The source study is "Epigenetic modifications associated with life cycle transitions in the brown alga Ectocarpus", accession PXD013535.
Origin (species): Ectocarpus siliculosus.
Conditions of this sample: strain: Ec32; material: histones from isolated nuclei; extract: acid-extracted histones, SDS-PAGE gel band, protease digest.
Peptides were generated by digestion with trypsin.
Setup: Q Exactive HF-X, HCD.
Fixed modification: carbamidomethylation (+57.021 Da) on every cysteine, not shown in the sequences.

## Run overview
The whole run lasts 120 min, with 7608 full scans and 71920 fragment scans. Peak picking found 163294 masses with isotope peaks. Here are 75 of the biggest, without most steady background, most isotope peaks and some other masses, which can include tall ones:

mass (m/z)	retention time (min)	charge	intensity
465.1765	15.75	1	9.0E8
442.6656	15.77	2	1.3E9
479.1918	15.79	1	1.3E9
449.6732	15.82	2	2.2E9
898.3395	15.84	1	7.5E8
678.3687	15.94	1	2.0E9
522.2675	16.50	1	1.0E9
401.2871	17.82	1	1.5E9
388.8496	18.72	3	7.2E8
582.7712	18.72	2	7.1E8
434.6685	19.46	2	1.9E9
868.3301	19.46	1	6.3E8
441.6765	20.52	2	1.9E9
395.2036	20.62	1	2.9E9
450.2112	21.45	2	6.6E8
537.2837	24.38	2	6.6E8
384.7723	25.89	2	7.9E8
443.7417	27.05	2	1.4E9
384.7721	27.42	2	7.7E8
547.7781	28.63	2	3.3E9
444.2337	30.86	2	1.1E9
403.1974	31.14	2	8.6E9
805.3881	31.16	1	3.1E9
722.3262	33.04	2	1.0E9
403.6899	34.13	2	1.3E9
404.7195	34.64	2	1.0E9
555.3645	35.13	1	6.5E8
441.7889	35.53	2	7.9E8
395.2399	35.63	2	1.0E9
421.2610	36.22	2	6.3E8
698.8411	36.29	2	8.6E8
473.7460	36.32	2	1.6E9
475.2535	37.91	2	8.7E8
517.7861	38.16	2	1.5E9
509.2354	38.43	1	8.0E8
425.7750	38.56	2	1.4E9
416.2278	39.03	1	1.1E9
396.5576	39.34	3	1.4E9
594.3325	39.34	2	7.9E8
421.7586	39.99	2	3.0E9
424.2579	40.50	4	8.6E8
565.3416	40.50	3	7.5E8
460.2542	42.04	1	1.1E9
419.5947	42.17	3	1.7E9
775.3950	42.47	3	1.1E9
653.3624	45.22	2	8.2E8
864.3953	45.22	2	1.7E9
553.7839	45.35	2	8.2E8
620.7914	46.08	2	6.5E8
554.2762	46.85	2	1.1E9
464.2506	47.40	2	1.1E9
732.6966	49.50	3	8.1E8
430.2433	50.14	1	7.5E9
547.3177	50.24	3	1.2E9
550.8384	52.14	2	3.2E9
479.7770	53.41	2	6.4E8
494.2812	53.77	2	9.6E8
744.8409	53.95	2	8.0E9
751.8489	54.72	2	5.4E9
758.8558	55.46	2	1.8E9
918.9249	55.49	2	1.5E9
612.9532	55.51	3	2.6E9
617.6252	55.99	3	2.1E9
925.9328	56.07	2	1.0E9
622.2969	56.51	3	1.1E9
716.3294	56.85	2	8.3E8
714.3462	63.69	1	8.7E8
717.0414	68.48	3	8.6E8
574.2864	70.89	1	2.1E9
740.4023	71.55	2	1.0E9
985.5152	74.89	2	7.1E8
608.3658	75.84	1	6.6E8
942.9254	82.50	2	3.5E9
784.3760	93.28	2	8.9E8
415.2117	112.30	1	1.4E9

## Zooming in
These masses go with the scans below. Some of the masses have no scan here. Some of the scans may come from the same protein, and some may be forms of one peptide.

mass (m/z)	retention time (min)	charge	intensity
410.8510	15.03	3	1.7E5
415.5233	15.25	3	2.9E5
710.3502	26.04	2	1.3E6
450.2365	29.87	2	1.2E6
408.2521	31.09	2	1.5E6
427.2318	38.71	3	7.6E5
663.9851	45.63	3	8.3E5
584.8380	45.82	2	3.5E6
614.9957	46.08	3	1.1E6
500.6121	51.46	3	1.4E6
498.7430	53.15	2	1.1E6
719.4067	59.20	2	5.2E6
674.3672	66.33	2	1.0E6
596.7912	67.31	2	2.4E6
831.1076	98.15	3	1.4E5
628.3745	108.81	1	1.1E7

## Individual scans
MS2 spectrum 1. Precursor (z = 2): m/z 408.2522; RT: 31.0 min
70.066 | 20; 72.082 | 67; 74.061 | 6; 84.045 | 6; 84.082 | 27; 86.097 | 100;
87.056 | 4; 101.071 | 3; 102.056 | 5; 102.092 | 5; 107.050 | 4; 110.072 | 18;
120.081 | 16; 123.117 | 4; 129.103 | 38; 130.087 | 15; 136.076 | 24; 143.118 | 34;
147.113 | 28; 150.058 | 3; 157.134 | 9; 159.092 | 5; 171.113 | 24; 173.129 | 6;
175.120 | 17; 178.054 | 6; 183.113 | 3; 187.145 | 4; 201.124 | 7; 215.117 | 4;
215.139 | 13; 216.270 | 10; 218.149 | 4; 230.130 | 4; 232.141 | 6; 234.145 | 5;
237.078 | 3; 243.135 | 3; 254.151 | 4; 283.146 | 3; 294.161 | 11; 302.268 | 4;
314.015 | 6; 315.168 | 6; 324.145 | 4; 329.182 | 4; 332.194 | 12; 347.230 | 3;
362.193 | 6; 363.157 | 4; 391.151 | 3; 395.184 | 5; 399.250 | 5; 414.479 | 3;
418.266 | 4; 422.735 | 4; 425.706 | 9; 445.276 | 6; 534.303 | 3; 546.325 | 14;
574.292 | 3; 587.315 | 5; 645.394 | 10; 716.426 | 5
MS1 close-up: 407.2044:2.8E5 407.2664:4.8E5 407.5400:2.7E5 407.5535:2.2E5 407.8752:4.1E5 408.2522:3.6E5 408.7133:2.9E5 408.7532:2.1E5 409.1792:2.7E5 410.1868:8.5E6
Peaks accounted for:
- y(1) +K, 147.113
- y(2) +A, 218.149
- y(3) +N, 332.194
- y(4) +I, 445.276
- y(5) +T, 546.325
- y(6) +V, 645.394
- y(7) +A, 716.426
- b(2) +VA, 171.113
- y(1)-H2O, 129.103
- y(1)-NH3, 130.087
- y(2)-NH3, 201.124
- y(3)-NH3, 315.168
- a(2), 143.118
- prec-H2O++, 399.250
- int. TI-CO, 187.145
- int. TI, 215.139
- int. TIN, 329.182
- immonium V, 72.082
- immonium T, 74.061
- immonium K-NH3, 84.082
- immonium L/I, 86.097
- immonium N, 87.056
Proposed sequence: VAVTINAK
How sure: 99%
Other possibilities: n/a

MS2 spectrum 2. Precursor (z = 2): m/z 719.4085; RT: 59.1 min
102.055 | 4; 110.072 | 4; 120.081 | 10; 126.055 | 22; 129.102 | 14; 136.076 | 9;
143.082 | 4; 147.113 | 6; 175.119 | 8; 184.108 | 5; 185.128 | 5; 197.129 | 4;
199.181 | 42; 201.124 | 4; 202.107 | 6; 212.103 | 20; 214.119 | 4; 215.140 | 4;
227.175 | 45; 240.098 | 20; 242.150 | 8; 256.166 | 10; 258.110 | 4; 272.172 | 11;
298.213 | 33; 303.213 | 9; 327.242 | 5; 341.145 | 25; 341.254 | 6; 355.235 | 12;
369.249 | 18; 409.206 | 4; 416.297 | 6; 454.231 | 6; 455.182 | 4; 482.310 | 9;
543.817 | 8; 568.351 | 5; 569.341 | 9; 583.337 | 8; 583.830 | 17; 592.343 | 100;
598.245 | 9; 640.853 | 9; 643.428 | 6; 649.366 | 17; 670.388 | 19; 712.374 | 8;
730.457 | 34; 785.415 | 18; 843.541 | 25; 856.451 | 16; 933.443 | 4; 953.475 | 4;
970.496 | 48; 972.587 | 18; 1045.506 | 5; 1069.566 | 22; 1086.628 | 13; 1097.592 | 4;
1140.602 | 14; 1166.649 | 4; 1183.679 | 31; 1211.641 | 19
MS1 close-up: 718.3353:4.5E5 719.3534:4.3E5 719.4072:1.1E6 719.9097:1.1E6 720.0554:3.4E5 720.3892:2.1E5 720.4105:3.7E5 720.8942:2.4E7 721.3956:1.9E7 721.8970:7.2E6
Peaks accounted for:
- y(1) +R, 175.119
- y(2) +P, 272.172
- y(4) +PL, 482.310
- y(5) +S, 569.341
- y(6) +T, 670.388
- y(7) +D, 785.415
- y(8) +A, 856.451
- y(9) +N, 970.496
- y(10) +V, 1069.566
- y(11) +A, 1140.602
- y(12) +A, 1211.641
- b(2) +LL, 227.175
- b(3) +A, 298.213
- b(4) +A, 369.249
- b(12), 1166.649
- y(9)-NH3, 953.475
- a(2), 199.181
- a(4), 341.254
- int. AAV, 242.150
- int. LAA, 256.166
- int. LAAV, 355.235
Proposed sequence: LLAAVNADTSPLPR
How sure: 99%
Other possibilities: n/a

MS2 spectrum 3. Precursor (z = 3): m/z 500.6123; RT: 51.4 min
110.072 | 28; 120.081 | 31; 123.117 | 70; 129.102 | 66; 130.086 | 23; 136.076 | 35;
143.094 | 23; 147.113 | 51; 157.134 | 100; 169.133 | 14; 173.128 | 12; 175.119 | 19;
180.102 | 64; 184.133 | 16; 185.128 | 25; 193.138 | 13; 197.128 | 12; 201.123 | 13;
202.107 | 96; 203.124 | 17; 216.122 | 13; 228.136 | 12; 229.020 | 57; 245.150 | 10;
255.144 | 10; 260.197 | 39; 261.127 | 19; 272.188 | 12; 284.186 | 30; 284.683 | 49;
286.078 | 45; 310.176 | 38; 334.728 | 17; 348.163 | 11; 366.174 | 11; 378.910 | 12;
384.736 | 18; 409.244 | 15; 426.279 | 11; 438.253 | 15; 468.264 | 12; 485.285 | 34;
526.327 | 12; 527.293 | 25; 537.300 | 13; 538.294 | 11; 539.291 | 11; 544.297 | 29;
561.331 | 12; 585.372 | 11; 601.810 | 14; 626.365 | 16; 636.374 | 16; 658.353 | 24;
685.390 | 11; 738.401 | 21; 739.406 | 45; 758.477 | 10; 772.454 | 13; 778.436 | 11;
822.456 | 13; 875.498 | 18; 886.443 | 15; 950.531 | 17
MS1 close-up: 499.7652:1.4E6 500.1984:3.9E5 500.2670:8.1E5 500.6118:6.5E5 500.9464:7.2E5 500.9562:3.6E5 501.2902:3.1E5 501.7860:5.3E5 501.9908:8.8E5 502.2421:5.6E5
Peaks accounted for:
- y(1) +K, 147.113
- y(2) +Y, 310.176
- y(3) +V, 409.244
- y(4) +Q, 537.300
- y(5) +V, 636.374
- y(9), 950.531
- y(10)++ +H, 544.297
- y(11)++ +D, 601.810
- y(12)++ +L, 658.353
- b(2) +AL, 185.128
- y(1)-H2O, 129.102
- y(1)-NH3, 130.086
- y(8)-H2O, 875.498
- y(8)-H2O++, 438.253
- a(2), 157.134
- int. LDH, 366.174
- immonium H, 110.072
- immonium Y, 136.076
Proposed sequence: ALLDHGASVVQVYK
How sure: 99%
Other possibilities: n/a

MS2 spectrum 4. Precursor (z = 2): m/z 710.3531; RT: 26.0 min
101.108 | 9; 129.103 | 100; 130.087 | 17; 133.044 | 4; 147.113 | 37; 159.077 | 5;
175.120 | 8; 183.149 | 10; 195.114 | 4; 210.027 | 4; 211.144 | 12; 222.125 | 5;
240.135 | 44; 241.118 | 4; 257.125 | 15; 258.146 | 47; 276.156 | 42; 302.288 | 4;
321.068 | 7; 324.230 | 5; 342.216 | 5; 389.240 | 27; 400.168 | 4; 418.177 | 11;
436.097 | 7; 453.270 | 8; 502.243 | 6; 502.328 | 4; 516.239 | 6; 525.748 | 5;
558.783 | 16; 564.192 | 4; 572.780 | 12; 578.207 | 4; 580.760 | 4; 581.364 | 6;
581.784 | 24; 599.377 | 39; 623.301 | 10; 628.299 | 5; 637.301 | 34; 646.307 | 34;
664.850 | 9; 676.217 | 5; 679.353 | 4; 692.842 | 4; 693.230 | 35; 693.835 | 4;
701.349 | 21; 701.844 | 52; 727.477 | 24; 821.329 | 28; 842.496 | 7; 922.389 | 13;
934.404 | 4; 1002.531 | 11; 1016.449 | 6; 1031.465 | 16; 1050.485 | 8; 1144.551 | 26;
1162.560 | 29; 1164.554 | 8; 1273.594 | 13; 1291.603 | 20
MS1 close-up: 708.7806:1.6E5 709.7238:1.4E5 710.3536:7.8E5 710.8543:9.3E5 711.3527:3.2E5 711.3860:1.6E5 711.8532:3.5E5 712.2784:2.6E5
Peaks accounted for: no assignments
Proposed sequence: no confident match

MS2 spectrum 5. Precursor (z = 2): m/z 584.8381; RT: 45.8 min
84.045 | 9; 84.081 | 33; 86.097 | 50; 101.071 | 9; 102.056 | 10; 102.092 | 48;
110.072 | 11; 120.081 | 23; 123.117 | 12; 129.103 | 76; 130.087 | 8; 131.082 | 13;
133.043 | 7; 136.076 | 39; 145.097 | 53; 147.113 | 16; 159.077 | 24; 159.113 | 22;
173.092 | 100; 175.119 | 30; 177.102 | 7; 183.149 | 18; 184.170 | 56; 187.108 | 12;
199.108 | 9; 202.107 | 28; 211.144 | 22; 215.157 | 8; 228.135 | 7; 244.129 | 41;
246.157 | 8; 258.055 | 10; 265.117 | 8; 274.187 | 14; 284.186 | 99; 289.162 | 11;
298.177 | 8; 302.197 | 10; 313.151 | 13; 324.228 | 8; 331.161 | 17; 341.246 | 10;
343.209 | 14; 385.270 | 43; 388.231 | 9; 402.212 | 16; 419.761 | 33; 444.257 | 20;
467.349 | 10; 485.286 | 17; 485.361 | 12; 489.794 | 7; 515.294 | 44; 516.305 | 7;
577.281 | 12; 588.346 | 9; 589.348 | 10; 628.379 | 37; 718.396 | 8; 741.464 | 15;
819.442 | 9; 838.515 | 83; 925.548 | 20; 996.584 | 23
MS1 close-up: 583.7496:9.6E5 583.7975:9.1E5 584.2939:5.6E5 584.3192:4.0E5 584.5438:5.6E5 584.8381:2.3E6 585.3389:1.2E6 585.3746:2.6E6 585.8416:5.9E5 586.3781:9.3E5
Peaks accounted for:
- y(1) +R, 175.119
- y(2) +A, 246.157
- y(3) +P, 343.209
- y(4) +T, 444.257
- y(5) +A, 515.294
- y(6) +L, 628.379
- y(7) +L, 741.464
- y(8) +P, 838.515
- y(8)++, 419.761
- y(9) +S, 925.548
- y(10) +A, 996.584
- b(2) +TA, 173.092
- b(3) +A, 244.129
- b(4) +S, 331.161
- y(10)-H2O++, 489.794
- b(4)-H2O, 313.151
- a(2), 145.097
- int. AS-CO, 131.082
- int. AS, 159.077
- int. PL-CO, 183.149
- int. TP, 199.108
- int. PL, 211.144
- int. SPL, 298.177
- int. PLL, 324.228
- immonium L/I, 86.097
Proposed sequence: TAASPLLATPAR
How sure: 99%
Other possibilities: n/a

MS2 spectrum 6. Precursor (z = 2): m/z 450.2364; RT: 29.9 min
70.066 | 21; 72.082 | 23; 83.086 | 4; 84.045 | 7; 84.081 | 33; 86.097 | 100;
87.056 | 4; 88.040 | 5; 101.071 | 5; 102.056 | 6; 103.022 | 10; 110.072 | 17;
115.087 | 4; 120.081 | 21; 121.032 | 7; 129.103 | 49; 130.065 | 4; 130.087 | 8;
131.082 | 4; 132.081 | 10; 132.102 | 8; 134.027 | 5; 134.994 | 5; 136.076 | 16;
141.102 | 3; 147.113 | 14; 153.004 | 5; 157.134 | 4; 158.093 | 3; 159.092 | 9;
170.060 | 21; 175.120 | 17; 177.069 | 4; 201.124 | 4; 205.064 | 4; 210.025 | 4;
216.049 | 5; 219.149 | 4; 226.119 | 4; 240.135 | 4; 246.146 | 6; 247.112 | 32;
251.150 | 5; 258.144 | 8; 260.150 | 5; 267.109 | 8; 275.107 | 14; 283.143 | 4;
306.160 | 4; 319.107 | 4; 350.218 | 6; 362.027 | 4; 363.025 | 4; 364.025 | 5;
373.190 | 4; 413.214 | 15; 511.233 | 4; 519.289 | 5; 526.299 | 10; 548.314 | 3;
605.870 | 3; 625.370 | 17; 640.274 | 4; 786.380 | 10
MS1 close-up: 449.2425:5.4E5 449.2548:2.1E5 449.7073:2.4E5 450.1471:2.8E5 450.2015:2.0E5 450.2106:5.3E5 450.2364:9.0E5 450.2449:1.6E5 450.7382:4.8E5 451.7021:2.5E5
Peaks accounted for:
- y(1) +K, 147.113
- y(4) +EHL, 526.299
- y(6) +ME, 786.380
- b(5), 640.274
- y(1)-H2O, 129.103
- y(1)-NH3, 130.087
- immonium E-H2O, 84.045
- immonium K-NH3, 84.081
- immonium L/I, 86.097
- immonium E, 102.056
- immonium H, 110.072
Proposed sequence: IMEEHLK
How sure: 30%
Other possibilities: IMEHIEK (prob. 25%)

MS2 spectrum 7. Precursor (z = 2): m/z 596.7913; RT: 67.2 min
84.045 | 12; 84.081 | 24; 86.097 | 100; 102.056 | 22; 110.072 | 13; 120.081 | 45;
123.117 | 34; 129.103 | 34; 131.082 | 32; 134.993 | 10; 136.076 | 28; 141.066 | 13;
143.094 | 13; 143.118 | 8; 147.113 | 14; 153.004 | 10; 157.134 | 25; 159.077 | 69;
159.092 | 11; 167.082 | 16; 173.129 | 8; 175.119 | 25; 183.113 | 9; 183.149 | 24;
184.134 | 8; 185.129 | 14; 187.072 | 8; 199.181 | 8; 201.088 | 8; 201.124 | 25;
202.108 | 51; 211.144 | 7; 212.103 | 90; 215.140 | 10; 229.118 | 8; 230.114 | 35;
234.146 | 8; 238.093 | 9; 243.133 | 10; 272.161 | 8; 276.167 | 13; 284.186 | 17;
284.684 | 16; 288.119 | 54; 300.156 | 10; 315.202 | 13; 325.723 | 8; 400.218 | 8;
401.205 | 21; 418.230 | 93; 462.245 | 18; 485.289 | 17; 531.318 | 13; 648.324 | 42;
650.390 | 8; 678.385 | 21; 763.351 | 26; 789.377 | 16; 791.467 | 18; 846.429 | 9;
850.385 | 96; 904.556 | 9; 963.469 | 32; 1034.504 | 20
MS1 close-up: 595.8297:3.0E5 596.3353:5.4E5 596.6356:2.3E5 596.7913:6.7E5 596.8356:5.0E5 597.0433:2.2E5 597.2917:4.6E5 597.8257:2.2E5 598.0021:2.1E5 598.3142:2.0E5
Peaks accounted for:
- y(1) +R, 175.119
- y(2) +T, 276.167
- y(3) +W, 462.245
- y(4) +W, 648.324
- y(5) +D, 763.351
- y(6) +S, 850.385
- y(7) +L, 963.469
- y(8) +A, 1034.504
- b(2) +AS, 159.077
- b(3) +A, 230.114
- b(2)-H2O, 141.066
- b(3)-H2O, 212.103
- a(2), 131.082
- int. AL-CO, 157.134
- int. LS-CO, 173.129
- int. LS-H2O, 183.113
- int. AL, 185.129
- int. LS, 201.124
- int. SAL, 272.161
- immonium L/I, 86.097
- immonium W, 159.092
Proposed sequence: ASALSDWWTR
How sure: 99%
Other possibilities: n/a
Likely also present: TGELLFIPSSK (2+, m/z 596.33): y(1) 147.113, y(2) 234.146, b(3) 288.119, b(4) 401.205, y(4) 418.230, y(5) 531.318, y(6) 678.385, y(7) 791.467, y(8) 904.556

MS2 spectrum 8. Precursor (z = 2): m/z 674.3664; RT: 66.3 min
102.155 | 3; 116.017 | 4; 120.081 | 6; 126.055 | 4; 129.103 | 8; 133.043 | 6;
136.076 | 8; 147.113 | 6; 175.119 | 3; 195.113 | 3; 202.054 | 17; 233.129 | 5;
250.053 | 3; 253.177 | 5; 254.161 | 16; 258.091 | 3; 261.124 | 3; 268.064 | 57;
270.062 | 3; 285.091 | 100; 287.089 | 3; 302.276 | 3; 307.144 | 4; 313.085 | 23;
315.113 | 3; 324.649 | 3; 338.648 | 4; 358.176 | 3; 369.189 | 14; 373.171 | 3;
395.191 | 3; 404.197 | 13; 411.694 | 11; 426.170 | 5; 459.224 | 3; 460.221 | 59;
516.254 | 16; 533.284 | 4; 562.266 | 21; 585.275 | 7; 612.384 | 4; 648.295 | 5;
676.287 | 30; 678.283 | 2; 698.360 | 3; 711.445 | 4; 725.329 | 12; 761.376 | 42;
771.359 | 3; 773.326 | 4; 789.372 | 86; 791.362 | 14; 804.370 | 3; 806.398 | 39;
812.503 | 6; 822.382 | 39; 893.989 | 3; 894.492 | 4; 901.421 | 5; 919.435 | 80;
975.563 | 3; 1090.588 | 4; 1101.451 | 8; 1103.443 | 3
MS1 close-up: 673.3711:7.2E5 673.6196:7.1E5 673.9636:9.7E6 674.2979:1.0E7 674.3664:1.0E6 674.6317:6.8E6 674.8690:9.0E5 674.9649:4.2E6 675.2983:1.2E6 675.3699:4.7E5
Peaks accounted for:
- y(6), 612.384
- y(7) +V, 711.445
- y(8) +T, 812.503
- y(9) +Y, 975.563
- y(10) +D, 1090.588
- b(4), 373.171
- immonium Y, 136.076
Proposed sequence: SGLDYTVVRPGAL
How sure: 50%
Other possibilities: n/a

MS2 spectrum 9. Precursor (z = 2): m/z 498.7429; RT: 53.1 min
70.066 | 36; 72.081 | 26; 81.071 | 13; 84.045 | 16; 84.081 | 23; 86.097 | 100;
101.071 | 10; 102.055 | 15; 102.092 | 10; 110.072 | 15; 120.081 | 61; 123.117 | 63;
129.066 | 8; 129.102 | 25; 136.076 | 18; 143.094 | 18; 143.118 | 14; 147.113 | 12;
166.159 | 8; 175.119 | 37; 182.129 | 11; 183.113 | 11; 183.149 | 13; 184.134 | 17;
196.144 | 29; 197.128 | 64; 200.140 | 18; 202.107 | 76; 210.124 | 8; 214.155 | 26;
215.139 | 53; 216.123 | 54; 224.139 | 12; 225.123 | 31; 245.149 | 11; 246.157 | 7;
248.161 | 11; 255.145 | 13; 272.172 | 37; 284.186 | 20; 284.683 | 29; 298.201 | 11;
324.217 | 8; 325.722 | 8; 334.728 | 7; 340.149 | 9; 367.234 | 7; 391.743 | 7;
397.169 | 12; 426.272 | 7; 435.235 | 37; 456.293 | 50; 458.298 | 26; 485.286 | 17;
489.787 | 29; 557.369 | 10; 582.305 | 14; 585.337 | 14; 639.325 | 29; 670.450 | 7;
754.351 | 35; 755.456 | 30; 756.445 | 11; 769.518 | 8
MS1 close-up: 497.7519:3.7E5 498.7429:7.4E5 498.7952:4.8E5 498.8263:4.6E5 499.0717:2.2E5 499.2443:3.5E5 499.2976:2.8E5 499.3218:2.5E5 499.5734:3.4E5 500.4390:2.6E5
Peaks accounted for:
- y(1) +R, 175.119
- y(2) +P, 272.172
- y(3) +Y, 435.235
- y(4) +F, 582.305
- y(5) +G, 639.325
- y(6) +D, 754.351
- y(2)-NH3, 255.145
- b(2)-H2O, 225.123
- b(3)-H2O, 340.149
- b(4)-H2O, 397.169
- a(1), 102.055
- a(2), 215.139
- immonium P, 70.066
- immonium E-H2O, 84.045
- immonium L/I, 86.097
- immonium F, 120.081
- immonium Y, 136.076
Proposed sequence: ELDGFYPR
How sure: 99%
Other possibilities: n/a

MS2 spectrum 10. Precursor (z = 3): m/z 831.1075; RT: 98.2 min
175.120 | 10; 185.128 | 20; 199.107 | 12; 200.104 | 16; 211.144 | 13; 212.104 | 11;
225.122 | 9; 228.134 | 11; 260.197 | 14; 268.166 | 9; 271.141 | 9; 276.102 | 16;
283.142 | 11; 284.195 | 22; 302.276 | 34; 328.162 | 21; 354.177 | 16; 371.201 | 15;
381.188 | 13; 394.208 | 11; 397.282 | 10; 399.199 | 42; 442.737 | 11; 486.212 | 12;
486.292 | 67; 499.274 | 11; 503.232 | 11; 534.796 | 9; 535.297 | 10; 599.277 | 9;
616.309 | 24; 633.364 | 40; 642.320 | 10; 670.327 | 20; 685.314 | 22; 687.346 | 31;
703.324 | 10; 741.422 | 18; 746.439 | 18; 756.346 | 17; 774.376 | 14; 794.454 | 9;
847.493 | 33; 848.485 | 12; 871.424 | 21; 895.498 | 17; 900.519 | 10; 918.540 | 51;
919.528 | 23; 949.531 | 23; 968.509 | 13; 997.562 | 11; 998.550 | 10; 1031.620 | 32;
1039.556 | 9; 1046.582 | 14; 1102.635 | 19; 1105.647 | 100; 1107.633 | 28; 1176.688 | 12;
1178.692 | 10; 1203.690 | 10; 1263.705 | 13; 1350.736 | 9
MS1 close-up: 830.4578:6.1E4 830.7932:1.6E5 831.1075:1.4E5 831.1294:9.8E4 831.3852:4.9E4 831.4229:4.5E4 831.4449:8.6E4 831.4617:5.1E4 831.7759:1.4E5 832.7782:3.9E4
Peaks accounted for:
- y(2) +LK, 260.197
- y(4) +PE, 486.292
- y(5) +F, 633.364
- y(6) +I, 746.439
- y(7) +T, 847.493
- y(8) +A, 918.540
- y(9) +I, 1031.620
- y(10) +A, 1102.635
- y(11) +T, 1203.690
- b(3) +SGM, 276.102
- b(5) +LN, 503.232
- b(6) +L, 616.309
- b(7) +A, 687.346
- y(8)-H2O, 900.519
- b(6)-NH3, 599.277
- b(7)-NH3, 670.327
Proposed sequence: SGMLNLAPTSTGSATAIATIFPELK
How sure: 99%
Other possibilities: n/a

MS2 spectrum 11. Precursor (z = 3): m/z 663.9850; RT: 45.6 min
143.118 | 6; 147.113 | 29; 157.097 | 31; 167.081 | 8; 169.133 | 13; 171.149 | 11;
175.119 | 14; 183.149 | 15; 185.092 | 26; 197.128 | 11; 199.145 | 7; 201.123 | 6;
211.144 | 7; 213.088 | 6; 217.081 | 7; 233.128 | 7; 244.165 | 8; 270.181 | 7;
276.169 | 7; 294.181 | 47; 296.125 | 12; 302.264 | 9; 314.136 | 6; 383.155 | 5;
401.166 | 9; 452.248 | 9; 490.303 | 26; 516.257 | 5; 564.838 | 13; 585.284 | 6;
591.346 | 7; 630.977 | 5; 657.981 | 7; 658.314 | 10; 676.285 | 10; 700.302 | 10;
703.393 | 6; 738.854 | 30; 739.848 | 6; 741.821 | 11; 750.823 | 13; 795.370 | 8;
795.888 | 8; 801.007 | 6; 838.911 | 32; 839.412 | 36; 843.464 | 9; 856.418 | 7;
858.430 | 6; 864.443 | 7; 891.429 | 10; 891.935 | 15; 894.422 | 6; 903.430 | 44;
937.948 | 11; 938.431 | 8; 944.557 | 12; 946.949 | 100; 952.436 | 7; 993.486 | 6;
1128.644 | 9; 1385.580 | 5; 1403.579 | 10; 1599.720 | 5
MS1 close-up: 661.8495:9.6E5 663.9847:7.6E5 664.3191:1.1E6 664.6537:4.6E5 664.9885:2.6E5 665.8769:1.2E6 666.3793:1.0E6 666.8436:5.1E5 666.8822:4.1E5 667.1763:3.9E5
Peaks accounted for:
- y(1) +K, 147.113
- y(2) +F, 294.181
- y(3)++ +V, 197.128
- y(4) +P, 490.303
- y(5) +T, 591.346
- y(8) +GSE, 864.443
- y(9) +E, 993.486
- y(13)++, 738.854
- y(15)++ +SL, 838.911
- y(16)++ +E, 903.430
- y(17)++ +S, 946.949
- b(2) +PS, 185.092
- b(3) +E, 314.136
- b(4) +S, 401.166
- b(13)++, 700.302
- b(14)++ +T, 750.823
- y(2)-H2O, 276.169
- y(16)-H2O++, 894.422
- y(17)-H2O++, 937.948
- y(17)-NH3++, 938.431
- b(2)-H2O, 167.081
- b(3)-H2O, 296.125
- b(4)-H2O, 383.155
- b(14)-H2O++, 741.821
- a(2), 157.097
- prec-H2O+++, 657.981
- prec-NH3+++, 658.314
- int. LP-CO, 183.149
- int. SL, 201.123
- int. LP, 211.144
- int. SE, 217.081
- y(15)++ isotope, 839.412
Proposed sequence: PSESLPRDDEGSETPVFK
How sure: 99%
Other possibilities: n/a

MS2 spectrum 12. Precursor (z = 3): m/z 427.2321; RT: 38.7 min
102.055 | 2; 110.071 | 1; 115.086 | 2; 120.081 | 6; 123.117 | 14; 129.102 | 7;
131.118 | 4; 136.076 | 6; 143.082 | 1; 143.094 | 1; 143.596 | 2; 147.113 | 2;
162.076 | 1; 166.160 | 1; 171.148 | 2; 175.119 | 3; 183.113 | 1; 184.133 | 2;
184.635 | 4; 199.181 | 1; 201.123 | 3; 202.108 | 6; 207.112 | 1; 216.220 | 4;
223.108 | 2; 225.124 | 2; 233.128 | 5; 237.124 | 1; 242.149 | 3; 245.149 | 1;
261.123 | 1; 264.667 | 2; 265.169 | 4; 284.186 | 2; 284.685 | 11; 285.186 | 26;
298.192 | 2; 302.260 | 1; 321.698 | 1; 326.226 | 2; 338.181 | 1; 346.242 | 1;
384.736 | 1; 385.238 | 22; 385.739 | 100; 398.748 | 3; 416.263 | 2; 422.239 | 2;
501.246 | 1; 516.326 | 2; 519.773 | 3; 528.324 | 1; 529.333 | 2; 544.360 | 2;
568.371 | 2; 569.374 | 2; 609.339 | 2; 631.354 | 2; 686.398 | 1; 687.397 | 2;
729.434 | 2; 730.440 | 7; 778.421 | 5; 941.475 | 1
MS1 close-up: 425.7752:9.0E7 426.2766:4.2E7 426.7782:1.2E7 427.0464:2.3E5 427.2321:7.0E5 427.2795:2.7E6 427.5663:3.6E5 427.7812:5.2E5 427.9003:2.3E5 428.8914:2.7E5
Peaks accounted for:
- y(1) +R, 175.119
- y(5), 516.326
- y(6) +D, 631.354
- y(7) +F, 778.421
- y(8) +Y, 941.475
- y(9)++ +P, 519.773
- b(2) +LQ, 242.149
- y(2)-NH3++, 143.596
- b(2)-NH3, 225.124
- immonium F, 120.081
- immonium Y, 136.076
Proposed sequence: LQPYFDGGVKR
How sure: 90%
Other possibilities: n/a

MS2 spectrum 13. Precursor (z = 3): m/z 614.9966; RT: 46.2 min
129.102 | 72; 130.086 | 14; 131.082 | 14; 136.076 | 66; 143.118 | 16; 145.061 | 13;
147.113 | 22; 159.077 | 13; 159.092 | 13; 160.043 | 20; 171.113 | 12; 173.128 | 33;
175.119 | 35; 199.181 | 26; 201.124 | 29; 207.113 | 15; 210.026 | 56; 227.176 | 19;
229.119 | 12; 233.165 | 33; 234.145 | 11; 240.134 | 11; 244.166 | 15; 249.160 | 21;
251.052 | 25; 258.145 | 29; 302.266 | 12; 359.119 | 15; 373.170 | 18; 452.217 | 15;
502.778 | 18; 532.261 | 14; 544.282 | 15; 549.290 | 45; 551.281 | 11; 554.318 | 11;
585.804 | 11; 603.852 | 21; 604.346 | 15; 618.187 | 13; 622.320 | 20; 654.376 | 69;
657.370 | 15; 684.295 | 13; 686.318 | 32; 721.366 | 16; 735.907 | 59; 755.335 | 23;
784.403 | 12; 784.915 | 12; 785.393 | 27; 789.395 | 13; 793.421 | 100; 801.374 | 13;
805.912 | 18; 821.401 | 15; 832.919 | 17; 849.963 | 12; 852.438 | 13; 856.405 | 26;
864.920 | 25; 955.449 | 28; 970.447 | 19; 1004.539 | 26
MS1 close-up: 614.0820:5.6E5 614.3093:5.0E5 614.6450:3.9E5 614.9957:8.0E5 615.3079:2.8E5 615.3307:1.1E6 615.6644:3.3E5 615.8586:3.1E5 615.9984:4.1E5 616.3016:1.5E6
Peaks accounted for:
- y(1) +K, 147.113
- y(3)++ +HE, 207.113
- y(10)++, 554.318
- y(11)++ +V, 603.852
- y(12)++ +T, 654.376
- y(13)++ +Y, 735.907
- y(14)++ +D, 793.421
- y(15)++ +L, 849.963
- b(2) +SG, 145.061
- b(3) +L, 258.145
- b(4) +D, 373.170
- y(1)-H2O, 129.102
- y(1)-NH3, 130.086
- y(14)-NH3++, 784.915
- b(3)-H2O, 240.134
- immonium Y, 136.076
Proposed sequence: SGLDYTVVRPGALTHEK
How sure: 99%
Other possibilities: n/a

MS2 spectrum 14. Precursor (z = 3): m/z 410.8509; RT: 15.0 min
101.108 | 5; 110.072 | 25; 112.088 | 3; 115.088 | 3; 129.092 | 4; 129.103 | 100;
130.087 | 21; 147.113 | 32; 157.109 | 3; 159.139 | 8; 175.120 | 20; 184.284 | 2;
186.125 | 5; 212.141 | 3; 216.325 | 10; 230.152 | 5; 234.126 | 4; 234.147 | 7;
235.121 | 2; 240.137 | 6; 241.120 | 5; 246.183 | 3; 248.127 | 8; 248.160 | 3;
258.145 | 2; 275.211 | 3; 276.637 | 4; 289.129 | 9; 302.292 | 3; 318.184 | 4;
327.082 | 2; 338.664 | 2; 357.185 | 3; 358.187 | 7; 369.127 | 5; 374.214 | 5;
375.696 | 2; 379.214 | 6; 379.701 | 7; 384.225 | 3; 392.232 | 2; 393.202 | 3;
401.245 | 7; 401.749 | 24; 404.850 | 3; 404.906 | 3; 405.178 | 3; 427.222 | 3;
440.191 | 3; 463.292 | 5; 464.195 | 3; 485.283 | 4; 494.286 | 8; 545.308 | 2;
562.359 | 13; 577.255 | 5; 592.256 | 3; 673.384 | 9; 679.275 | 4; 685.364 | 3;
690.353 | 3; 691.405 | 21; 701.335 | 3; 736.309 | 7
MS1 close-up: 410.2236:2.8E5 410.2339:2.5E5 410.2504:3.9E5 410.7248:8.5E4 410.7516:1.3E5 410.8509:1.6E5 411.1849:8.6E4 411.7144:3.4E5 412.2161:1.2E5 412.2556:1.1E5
Peaks accounted for:
- y(1) +R, 175.120
- y(3) +CE, 464.195
- y(4) +Q, 592.256
- y(6) +GS, 736.309
- b(3) +RSN, 358.187
- b(4)++ +H, 248.127
- b(5)++ +G, 276.637
- y(1)-H2O, 157.109
- prec-H2O+++, 404.850
- prec-NH3+++, 405.178
- immonium H, 110.072
- immonium R-NH3, 112.088
Proposed sequence: RSNHGSQCER
How sure: 99%
Other possibilities: n/a

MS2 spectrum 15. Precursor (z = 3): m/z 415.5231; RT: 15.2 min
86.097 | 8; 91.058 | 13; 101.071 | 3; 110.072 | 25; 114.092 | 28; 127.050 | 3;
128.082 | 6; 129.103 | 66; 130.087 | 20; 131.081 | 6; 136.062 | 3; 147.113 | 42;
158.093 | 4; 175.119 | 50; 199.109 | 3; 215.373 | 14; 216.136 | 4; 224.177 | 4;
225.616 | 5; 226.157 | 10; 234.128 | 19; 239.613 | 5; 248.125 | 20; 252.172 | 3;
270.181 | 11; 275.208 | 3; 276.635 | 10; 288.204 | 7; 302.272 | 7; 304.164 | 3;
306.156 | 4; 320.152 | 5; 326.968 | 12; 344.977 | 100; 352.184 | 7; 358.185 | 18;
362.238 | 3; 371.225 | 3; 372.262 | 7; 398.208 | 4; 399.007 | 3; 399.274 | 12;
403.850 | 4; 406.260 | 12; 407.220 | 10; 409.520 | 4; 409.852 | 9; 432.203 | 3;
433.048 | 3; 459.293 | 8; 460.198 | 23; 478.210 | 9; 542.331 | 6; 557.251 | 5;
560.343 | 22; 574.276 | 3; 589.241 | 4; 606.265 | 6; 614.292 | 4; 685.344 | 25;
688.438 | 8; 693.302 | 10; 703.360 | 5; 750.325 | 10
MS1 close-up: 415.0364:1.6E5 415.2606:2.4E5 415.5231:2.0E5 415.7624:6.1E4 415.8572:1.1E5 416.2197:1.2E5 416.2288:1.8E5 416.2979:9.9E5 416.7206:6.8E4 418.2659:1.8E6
Compared with scan 14, the neutral mass is about 14.02 Da heavier. The peaks in common include that scan's b(3), b(4)++, b(5)++ and y(1). Moved by the same mass: scan 14's y(3) to 478.210, y(4) to 606.265, y(6) to 750.325.
Peaks accounted for:
- y(1) +R, 175.119
- y(3) +CE(+14.02), 478.210
- y(4) +Q, 606.265
- y(5) +S, 693.302
- y(6) +G, 750.325
- b(3) +RSN, 358.185
- b(4)++ +H, 248.125
- b(5)++ +G, 276.635
- b(6)++ +S, 320.152
- y(1)-NH3, 158.093
- y(3)-H2O, 460.198
- y(4)-NH3, 589.241
- b(4)-NH3++, 239.613
- prec-H2O+++, 409.520
- prec-NH3+++, 409.852
- immonium Q, 101.071
- immonium H, 110.072
Proposed sequence: RSNHGSQCE(+14.02)R
How sure: 70%
Other possibilities: RSNHGSQCER(+14.02) (prob. 15%)

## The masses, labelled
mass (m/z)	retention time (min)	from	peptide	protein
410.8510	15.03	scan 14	RSNHGSQCER	Uncharacterized protein (D7FWH3)
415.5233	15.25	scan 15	RSNHGSQCE(+14.02)R (uncertain)	Uncharacterized protein (D7FWH3), if the peptide is right
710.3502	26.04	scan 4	no label	-
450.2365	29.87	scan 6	IMEEHLK (only a guess)	-
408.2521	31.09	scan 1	VAVTINAK	Glyceraldehyde-3-phosphate dehydrogenase (D8LTZ6)
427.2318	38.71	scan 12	LQPYFDGGVKR	Glyceraldehyde-3-phosphate dehydrogenase (D8LTZ6)
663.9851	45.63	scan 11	PSESLPRDDEGSETPVFK	Uncharacterized protein (D7FWH3)
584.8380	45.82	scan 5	TAASPLLATPAR	Uncharacterized protein (D7FWH3)
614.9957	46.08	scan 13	SGLDYTVVRPGALTHEK	NAD(P)-binding domain-containing protein (D7G863)
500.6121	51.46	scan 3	ALLDHGASVVQVYK	Uncharacterized protein (D7FWH3)
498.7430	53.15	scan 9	ELDGFYPR	NAD(P)-binding domain-containing protein (D7G863)
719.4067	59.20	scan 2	LLAAVNADTSPLPR	NAD(P)-binding domain-containing protein (D7G863)
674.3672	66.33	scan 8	SGLDYTVVRPGAL (uncertain)	NAD(P)-binding domain-containing protein (D7G863), if the peptide is right
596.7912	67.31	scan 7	ASALSDWWTR	NAD(P)-binding domain-containing protein (D7G863)
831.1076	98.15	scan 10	SGMLNLAPTSTGSATAIATIFPELK	Glyceraldehyde-3-phosphate dehydrogenase (D8LTZ6)
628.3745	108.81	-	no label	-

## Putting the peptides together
- Scans 1, 10 and 12: 3 peptides of Glyceraldehyde-3-phosphate dehydrogenase (Esi_0090_0074, D8LTZ6). These scans cover residues 78-85, 112-122 and 209-233 of its 346 residues.
- Scans 2, 7, 9 and 13: 4 peptides of NAD(P)-binding domain-containing protein (Esi_0087_0047, D7G863). These scans cover residues 70-77, 118-127, 204-220 and 289-302 of its 332 residues. Scan 8 may belong here too.
- Scans 3, 5, 11 and 14: 4 peptides of Uncharacterized protein (Esi_0306_0006, D7FWH3). These scans cover residues 2-19, 23-34, 116-129 and 171-180 of its 180 residues. Scan 15 may belong here too.